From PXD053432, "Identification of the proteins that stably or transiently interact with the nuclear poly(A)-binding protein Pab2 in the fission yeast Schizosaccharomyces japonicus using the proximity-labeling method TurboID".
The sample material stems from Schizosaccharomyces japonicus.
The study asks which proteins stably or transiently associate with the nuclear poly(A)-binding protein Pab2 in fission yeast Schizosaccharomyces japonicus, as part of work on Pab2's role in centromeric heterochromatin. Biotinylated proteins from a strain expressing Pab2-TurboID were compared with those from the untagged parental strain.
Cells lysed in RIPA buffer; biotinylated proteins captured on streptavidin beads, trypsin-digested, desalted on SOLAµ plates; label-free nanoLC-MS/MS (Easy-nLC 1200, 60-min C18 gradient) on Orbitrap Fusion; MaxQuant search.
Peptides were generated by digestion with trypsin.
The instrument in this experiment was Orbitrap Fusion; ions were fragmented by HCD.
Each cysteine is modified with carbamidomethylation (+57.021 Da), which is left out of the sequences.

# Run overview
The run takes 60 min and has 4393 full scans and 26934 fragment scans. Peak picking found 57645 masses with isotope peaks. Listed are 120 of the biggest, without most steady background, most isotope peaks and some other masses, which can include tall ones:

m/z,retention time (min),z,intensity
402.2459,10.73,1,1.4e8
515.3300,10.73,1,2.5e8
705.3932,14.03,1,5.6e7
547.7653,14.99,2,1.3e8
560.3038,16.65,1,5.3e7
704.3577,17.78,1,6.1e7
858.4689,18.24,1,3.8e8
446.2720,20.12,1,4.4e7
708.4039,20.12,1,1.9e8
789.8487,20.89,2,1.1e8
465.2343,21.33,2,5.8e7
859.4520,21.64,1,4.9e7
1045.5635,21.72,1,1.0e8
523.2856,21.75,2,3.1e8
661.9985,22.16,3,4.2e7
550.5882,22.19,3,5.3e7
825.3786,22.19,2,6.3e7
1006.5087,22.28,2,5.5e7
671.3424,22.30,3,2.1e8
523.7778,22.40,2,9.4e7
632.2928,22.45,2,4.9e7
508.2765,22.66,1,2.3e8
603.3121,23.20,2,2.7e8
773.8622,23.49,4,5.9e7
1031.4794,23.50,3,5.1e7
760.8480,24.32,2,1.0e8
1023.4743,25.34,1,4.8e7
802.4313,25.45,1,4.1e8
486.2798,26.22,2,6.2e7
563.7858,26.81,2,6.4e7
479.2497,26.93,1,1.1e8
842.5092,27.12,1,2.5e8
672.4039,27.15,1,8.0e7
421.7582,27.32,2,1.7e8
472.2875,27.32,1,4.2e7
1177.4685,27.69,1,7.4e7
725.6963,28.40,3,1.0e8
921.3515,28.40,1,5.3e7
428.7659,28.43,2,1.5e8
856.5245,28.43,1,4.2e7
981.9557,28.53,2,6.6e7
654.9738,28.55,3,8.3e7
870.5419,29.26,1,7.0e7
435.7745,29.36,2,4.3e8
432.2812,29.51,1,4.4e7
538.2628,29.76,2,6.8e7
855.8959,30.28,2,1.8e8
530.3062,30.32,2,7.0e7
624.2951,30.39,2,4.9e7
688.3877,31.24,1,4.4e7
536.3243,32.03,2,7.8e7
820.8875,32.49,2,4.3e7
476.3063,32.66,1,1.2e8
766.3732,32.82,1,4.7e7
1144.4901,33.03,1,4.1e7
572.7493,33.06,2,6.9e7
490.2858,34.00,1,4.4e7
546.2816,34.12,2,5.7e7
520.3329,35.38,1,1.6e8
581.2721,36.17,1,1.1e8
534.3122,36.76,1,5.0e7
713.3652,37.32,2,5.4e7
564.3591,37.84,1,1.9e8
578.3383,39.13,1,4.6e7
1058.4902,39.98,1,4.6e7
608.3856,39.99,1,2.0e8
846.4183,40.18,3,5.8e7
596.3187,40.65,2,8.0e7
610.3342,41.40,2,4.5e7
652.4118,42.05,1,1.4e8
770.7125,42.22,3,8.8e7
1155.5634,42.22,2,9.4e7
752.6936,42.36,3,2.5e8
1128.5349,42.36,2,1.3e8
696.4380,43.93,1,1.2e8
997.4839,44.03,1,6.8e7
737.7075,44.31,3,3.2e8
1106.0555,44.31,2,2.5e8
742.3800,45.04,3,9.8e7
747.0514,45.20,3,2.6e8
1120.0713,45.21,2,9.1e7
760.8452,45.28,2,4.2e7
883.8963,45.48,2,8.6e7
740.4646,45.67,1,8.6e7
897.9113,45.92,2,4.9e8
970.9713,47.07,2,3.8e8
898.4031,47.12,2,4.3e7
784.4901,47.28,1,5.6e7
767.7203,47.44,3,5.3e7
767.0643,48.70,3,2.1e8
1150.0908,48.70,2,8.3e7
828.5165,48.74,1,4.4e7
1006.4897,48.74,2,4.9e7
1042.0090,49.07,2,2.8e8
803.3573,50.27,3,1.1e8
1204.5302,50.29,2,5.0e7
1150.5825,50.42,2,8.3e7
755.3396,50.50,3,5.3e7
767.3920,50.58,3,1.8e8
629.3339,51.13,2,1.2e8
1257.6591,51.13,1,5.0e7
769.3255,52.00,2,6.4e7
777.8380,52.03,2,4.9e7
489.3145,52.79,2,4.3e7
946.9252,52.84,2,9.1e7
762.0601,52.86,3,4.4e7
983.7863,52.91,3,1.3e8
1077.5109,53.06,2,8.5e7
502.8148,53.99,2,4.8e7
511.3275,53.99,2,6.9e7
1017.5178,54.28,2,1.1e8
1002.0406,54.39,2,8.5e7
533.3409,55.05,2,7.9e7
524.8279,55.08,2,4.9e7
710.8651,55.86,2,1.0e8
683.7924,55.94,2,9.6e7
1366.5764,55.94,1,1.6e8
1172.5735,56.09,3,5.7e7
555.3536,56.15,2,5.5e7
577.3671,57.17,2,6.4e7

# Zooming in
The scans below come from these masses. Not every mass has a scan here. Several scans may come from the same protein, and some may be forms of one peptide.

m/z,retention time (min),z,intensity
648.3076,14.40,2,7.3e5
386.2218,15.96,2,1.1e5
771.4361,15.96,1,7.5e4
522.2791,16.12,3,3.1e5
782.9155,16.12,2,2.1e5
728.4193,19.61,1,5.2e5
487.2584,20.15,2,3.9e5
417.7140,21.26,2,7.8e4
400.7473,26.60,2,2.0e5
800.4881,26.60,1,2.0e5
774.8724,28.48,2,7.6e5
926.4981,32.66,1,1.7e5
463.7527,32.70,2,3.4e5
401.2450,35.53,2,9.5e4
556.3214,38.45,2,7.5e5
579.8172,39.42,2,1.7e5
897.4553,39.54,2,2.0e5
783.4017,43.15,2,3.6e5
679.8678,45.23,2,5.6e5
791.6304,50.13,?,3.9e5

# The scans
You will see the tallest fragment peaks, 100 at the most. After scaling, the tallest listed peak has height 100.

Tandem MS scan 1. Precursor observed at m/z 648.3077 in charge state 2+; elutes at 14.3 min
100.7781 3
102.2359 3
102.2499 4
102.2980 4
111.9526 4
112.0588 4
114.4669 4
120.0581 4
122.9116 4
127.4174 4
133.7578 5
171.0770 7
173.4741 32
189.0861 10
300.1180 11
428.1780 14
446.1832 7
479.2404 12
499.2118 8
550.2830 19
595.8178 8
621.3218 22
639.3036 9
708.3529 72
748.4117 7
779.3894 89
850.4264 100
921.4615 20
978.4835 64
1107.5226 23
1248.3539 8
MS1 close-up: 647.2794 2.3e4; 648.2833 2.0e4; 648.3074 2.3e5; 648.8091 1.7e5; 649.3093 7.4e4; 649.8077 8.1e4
Best match: TSEGAAASAASSASK (prob. 0.99)
From: Transaltion initiation factor (sce3, B6K480)
Marked peaks:
b2-H2O 171.0770
b2 189.0861
b3-H2O 300.1180
b5-H2O 428.1780
b5 446.1832
y5 479.2404
b6-H2O 499.2118
y6 550.2830
y7 621.3218
parent-H2O(2+) 639.3036
y8 708.3529
y9 779.3894
y10 850.4264
y11 921.4615
y12 978.4835
y13 1107.5226

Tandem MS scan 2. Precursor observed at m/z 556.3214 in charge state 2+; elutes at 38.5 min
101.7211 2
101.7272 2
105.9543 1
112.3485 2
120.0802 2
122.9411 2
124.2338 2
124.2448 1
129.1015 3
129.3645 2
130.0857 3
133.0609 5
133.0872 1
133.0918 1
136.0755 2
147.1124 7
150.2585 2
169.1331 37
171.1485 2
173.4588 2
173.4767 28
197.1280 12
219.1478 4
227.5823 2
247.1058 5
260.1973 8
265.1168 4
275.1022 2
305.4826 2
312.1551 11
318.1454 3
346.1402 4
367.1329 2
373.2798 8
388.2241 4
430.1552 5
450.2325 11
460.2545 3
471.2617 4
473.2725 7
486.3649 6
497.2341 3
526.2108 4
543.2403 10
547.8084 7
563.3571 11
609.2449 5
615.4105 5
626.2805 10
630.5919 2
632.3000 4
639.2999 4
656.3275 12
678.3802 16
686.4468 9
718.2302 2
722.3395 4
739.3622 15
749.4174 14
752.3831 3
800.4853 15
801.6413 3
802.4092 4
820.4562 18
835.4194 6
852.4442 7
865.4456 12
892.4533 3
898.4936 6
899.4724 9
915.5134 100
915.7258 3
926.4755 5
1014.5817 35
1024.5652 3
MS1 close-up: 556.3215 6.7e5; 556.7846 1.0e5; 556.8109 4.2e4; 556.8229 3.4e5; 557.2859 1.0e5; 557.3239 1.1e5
Best match: PVDNAELLLK (prob. 0.99)
From: Transaltion initiation factor (sce3, B6K480)
Marked peaks:
y1-H2O 129.1015
y1-NH3 130.0857
y1 147.1124
a2 169.1331
b2 197.1280
y2 260.1973
b3 312.1551
y3 373.2798
internal DNAE 430.1552
y4 486.3649
b5 497.2341
parent-NH3(2+) 547.8084
b6-NH3 609.2449
y5 615.4105
b6 626.2805
y6 686.4468
b7-NH3 722.3395
b7 739.3622
y7 800.4853
b8-NH3 835.4194
b8 852.4442
y8-NH3 898.4936
y8 915.5134
y9 1014.5817

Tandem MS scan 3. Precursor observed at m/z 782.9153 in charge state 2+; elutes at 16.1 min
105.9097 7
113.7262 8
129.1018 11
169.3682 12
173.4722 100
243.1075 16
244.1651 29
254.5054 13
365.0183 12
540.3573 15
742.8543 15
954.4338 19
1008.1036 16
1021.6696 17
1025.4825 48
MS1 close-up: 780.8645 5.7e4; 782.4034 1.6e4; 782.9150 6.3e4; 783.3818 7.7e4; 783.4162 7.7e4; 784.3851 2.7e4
Best match: NQAFHQEVAPAKPK (prob. 0.90)
From: Transaltion initiation factor (sce3, B6K480)
Marked peaks:
y1-H2O 129.1018
b2 243.1075
y2 244.1651
y5 540.3573
b8 954.4338
b9 1025.4825

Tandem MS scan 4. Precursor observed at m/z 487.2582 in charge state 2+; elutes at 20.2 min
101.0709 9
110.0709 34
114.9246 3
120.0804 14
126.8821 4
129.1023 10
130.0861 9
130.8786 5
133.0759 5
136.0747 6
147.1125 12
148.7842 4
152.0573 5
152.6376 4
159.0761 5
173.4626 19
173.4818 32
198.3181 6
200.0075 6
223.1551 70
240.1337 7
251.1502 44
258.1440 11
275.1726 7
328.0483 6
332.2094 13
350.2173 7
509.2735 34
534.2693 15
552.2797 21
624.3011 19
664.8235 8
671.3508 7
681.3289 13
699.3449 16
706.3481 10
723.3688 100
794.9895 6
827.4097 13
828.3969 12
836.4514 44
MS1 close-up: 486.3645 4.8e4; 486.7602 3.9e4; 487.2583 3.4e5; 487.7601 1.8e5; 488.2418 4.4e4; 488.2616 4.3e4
Best match: HIVDSFQK (prob. 0.99)
From: Hsp70-like protein (ssc1, B6JYF3)
Marked peaks:
imm. Q 101.0709
imm. H 110.0709
imm. F 120.0804
y1-H2O 129.1023
y1-NH3 130.0861
y1 147.1125
a2 223.1551
b2 251.1502
y2-NH3 258.1440
y2 275.1726
b3-H2O 332.2094
b3 350.2173
y4 509.2735
b5-H2O 534.2693
b5 552.2797
y5 624.3011
a6 671.3508
b6-H2O 681.3289
b6 699.3449
y6-NH3 706.3481
y6 723.3688
b7 827.4097
y7 836.4514

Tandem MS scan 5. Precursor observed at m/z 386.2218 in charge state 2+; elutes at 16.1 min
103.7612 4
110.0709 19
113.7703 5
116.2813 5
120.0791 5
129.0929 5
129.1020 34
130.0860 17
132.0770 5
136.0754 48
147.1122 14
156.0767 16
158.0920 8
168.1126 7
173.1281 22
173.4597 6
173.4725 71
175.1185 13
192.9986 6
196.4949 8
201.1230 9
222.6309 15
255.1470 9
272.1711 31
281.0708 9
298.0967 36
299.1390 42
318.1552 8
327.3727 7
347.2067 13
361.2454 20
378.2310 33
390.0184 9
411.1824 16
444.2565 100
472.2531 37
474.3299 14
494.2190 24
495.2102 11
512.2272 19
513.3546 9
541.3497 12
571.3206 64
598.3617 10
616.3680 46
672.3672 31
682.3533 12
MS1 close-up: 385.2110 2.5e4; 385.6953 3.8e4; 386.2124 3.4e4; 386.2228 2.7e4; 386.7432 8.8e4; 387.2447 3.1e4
Best match: VTVAEPR (prob. 0.95)
From: Transaltion initiation factor (sce3, B6K480)
Marked peaks:
y1-NH3 158.0920
a2 173.1281
y1 175.1185
b2 201.1230
y2-NH3 255.1470
y2 272.1711
y4 472.2531
y5 571.3206
y6 672.3672

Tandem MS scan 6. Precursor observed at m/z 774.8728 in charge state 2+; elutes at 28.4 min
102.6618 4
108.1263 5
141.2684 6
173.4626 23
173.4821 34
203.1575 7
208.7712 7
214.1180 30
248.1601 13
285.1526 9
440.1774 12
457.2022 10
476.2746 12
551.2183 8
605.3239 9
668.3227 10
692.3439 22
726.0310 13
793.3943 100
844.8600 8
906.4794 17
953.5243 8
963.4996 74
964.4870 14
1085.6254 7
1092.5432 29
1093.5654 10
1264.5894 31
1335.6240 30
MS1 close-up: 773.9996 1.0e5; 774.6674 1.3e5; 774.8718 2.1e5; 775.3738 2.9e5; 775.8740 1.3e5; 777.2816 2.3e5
Best match: VNAGDEGITSEDITK (prob. 0.99)
From: Hsp70-like protein (ssc1, B6JYF3)
Marked peaks:
b2 214.1180
y2 248.1601
b3 285.1526
b5-NH3 440.1774
b5 457.2022
y4 476.2746
y5 605.3239
y13(2+) 668.3227
y6 692.3439
y7 793.3943
y8 906.4794
y9 963.4996
y10 1092.5432
y12 1264.5894
y13 1335.6240

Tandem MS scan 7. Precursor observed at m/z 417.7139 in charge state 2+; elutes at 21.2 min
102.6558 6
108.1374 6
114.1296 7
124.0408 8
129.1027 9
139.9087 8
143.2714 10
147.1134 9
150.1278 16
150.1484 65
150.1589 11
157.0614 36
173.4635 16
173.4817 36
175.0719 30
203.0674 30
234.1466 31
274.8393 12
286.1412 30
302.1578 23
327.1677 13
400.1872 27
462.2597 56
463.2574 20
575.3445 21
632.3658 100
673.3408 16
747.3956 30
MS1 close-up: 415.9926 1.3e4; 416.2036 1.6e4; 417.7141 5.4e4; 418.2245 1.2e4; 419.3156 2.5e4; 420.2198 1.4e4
Best match: SDGIDLSK (prob. 0.99)
From: Hsp70-like protein (ssc1, B6JYF3)
Marked peaks:
y1-H2O 129.1027
y1 147.1134
a2 175.0719
b2 203.0674
y2 234.1466
internal DGI 286.1412
y4 462.2597
y5 575.3445
y6 632.3658
y7 747.3956

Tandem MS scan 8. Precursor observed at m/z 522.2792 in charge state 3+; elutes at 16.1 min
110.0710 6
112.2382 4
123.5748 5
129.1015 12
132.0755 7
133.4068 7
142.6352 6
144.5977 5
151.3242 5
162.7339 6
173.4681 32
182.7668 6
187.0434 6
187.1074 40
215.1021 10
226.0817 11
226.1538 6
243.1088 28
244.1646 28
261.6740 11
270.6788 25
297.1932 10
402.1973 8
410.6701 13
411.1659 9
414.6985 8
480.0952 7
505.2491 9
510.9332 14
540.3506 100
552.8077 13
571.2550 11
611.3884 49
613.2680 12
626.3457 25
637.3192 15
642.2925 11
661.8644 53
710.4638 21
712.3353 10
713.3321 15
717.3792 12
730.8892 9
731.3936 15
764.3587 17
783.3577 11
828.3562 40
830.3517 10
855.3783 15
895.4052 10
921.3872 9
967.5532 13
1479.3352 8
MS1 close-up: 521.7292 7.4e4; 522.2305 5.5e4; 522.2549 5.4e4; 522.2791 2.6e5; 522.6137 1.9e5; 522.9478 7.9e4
Same neutral mass as scan 3, in a different charge state and at about the same time. Recurring here: that scan's b2, y2 and y5.
Best match: NQAFHQEVAPAKPK (prob. 0.99)
From: Transaltion initiation factor (sce3, B6K480)
Marked peaks:
imm. H 110.0710
y1-H2O 129.1015
b2-NH3 226.0817
y2-H2O 226.1538
b2 243.1088
y2 244.1646
y5(2+) 270.6788
internal PAK 297.1932
y5 540.3506
y10(2+) 552.8077
y6 611.3884
y11(2+) 626.3457
y12(2+) 661.8644
y13-NH3(2+) 717.3792
b7 855.3783
y9 967.5532

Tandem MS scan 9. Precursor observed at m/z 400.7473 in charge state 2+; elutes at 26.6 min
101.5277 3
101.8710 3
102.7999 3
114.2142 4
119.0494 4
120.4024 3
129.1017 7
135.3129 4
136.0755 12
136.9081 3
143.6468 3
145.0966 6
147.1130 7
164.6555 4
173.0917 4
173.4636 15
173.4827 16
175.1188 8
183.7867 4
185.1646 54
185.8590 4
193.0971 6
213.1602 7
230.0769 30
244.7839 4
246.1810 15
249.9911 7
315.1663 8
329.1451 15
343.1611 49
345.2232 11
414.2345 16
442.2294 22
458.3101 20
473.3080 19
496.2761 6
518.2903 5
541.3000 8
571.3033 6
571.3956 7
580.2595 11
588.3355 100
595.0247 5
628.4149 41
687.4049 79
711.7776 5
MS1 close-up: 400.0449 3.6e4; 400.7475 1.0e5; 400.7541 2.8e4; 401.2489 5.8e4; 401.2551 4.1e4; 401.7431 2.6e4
Best match: LVDNLVK (prob. 0.95)
From: Hsp70-like protein (ssc1, B6JYF3)
Marked peaks:
y1-H2O 129.1017
y1 147.1130
a2 185.1646
b2 213.1602
internal DN 230.0769
y2 246.1810
internal VDN 329.1451
internal DNL 343.1611
a4 414.2345
b4 442.2294
y4 473.3080
y5-NH3 571.3033
y5 588.3355
y6 687.4049

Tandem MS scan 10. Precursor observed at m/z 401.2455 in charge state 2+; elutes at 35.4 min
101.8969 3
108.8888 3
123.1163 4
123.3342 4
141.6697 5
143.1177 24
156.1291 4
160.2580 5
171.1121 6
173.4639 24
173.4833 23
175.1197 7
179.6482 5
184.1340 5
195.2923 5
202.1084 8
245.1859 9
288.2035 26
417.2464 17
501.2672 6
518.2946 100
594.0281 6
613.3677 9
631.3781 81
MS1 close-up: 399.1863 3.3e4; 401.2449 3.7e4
Best match: GLITELR (prob. 0.98)
From: Hsp70-like protein (ssc1, B6JYF3)
Marked peaks:
a2 143.1177
b2 171.1121
y1 175.1197
y2 288.2035
y3 417.2464
y4-NH3 501.2672
y4 518.2946
y5-H2O 613.3677
y5 631.3781

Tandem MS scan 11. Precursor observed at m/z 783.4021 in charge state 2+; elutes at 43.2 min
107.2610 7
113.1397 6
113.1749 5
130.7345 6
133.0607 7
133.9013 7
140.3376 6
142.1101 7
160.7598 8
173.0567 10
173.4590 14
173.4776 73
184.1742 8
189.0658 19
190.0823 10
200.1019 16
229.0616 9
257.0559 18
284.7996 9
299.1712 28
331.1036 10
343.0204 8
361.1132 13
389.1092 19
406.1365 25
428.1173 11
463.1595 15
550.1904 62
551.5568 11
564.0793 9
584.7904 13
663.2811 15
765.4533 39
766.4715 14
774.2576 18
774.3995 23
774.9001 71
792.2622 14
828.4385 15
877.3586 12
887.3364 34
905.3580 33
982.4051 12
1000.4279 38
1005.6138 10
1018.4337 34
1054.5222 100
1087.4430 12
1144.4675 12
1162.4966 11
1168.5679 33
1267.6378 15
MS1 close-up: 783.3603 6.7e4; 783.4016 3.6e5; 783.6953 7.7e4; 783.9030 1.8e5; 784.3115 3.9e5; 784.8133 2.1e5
Best match: QAVVNPENTFFATK (prob. 0.90)
From: Hsp70-like protein (ssc1, B6JYF3)
Marked peaks:
b2 200.1019
b3 299.1712
y10(2+) 584.7904
parent-H2O(2+) 774.3995
parent-NH3(2+) 774.9001
y7 828.4385
y9 1054.5222
y10 1168.5679
y11 1267.6378

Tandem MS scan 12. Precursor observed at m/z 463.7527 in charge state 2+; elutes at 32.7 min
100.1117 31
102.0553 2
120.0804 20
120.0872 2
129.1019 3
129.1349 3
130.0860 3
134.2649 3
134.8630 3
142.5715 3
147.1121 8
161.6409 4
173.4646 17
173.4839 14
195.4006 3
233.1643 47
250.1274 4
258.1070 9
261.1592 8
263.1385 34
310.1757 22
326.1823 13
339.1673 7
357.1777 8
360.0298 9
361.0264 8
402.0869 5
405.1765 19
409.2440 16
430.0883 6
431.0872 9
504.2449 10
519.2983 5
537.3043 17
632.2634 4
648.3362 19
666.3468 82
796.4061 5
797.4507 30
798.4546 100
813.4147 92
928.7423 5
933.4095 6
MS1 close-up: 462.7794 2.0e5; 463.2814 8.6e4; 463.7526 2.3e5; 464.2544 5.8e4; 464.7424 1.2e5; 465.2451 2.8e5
Best match: LFEQVYK (prob. 0.99)
From: Hsp70-like protein (ssc1, B6JYF3)
Marked peaks:
imm. E 102.0553
imm. F 120.0804
y1-H2O 129.1019
y1-NH3 130.0860
y1 147.1121
a2 233.1643
internal EQ 258.1070
b2 261.1592
internal VY 263.1385
y2 310.1757
internal EQV-H2O 339.1673
internal EQV 357.1777
internal FEQ 405.1765
y3 409.2440
internal FEQV 504.2449
y4 537.3043
y5-H2O 648.3362
y5 666.3468
y6 813.4147

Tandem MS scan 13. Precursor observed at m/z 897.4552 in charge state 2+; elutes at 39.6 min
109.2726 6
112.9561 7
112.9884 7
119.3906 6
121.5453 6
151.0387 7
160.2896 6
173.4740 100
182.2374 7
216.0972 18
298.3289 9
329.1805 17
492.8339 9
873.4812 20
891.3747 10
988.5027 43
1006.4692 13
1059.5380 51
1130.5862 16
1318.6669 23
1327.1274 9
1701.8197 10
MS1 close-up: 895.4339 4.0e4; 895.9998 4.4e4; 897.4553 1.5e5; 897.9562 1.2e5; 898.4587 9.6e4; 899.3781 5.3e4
Best match: SQIFSTAAN(deam)GQTAVEIR (prob. 0.90)
From: Hsp70-like protein (ssc1, B6JYF3)
Marked peaks:
b2 216.0972
b3 329.1805
y8 873.4812
y9 988.5027
y10 1059.5380
y11 1130.5862
y13 1318.6669

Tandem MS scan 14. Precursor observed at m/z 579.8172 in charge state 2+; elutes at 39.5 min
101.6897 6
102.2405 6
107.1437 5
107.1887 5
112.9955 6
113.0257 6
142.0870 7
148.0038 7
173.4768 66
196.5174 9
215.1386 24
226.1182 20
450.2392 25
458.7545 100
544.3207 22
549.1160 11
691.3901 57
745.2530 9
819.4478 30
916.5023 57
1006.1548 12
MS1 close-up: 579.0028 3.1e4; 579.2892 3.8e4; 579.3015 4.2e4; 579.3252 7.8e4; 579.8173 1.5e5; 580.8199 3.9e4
Best match: ELPQFQQLR (prob. 0.99)
From: UV excision repair protein RAD23 (rhp23, B6JX15)
Marked peaks:
a2 215.1386
internal PQ 226.1182
b4-H2O 450.2392
y7(2+) 458.7545
y4 544.3207
y5 691.3901
y6 819.4478
y7 916.5023

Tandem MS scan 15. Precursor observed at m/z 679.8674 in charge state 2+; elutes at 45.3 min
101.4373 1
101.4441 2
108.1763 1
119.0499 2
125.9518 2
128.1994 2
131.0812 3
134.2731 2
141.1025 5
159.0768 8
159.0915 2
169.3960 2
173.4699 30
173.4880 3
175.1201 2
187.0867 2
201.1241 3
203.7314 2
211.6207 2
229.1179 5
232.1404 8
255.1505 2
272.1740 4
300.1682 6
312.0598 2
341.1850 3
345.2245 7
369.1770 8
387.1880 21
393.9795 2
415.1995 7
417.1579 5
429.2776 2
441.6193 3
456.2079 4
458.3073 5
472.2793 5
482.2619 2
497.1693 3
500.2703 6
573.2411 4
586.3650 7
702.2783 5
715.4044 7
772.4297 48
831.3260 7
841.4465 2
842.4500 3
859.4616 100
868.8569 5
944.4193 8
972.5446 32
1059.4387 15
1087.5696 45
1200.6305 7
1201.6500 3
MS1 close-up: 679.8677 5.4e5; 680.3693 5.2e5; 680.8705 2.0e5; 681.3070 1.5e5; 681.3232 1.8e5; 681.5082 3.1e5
Best match: SALDLSGEQLLGR (prob. 0.99)
From: Transaltion initiation factor (sce3, B6K480)
Marked peaks:
a2 131.0812
b2 159.0768
y1 175.1201
internal LS 201.1241
internal LD 229.1179
y2 232.1404
y3 345.2245
b4-H2O 369.1770
b4 387.1880
y4 458.3073
a5 472.2793
b5-H2O 482.2619
b5 500.2703
y5 586.3650
y6 715.4044
y7 772.4297
y8-H2O 841.4465
y8 859.4616
y9 972.5446
y10 1087.5696

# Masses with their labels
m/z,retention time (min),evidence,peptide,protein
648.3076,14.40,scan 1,TSEGAAASAASSASK,sce3
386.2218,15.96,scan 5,VTVAEPR,sce3
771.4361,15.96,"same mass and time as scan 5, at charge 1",VTVAEPR,sce3
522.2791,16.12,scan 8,NQAFHQEVAPAKPK,sce3
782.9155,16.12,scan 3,NQAFHQEVAPAKPK,sce3
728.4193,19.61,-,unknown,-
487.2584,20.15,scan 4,HIVDSFQK,ssc1
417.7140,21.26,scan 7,SDGIDLSK,ssc1
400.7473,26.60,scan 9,LVDNLVK,ssc1
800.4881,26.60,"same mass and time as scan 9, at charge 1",LVDNLVK,ssc1
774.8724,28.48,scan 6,VNAGDEGITSEDITK,ssc1
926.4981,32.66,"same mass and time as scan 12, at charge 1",LFEQVYK,ssc1
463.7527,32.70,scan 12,LFEQVYK,ssc1
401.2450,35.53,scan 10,GLITELR,ssc1
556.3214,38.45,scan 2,PVDNAELLLK,sce3
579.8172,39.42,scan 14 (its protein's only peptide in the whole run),ELPQFQQLR,rhp23 (rests on one peptide)
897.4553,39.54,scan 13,SQIFSTAAN(deam)GQTAVEIR,ssc1
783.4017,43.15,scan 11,QAVVNPENTFFATK,ssc1
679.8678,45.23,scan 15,SALDLSGEQLLGR,sce3
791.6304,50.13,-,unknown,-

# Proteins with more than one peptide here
- Scans 1, 2, 3, 5, 8 and 15: 5 peptides of Transaltion initiation factor (sce3, B6K480). These scans cover residues 135-147, 151-157, 228-242, 253-262 and 271-284 of its 337 residues.
- Scans 4, 6, 7, 9, 10, 11, 12 and 13: 8 peptides of Hsp70-like protein (ssc1, B6JYF3). These scans cover residues 103-116, 280-295, 349-355, 464-480, 608-614, 620-634 and 646-652 of its 673 residues.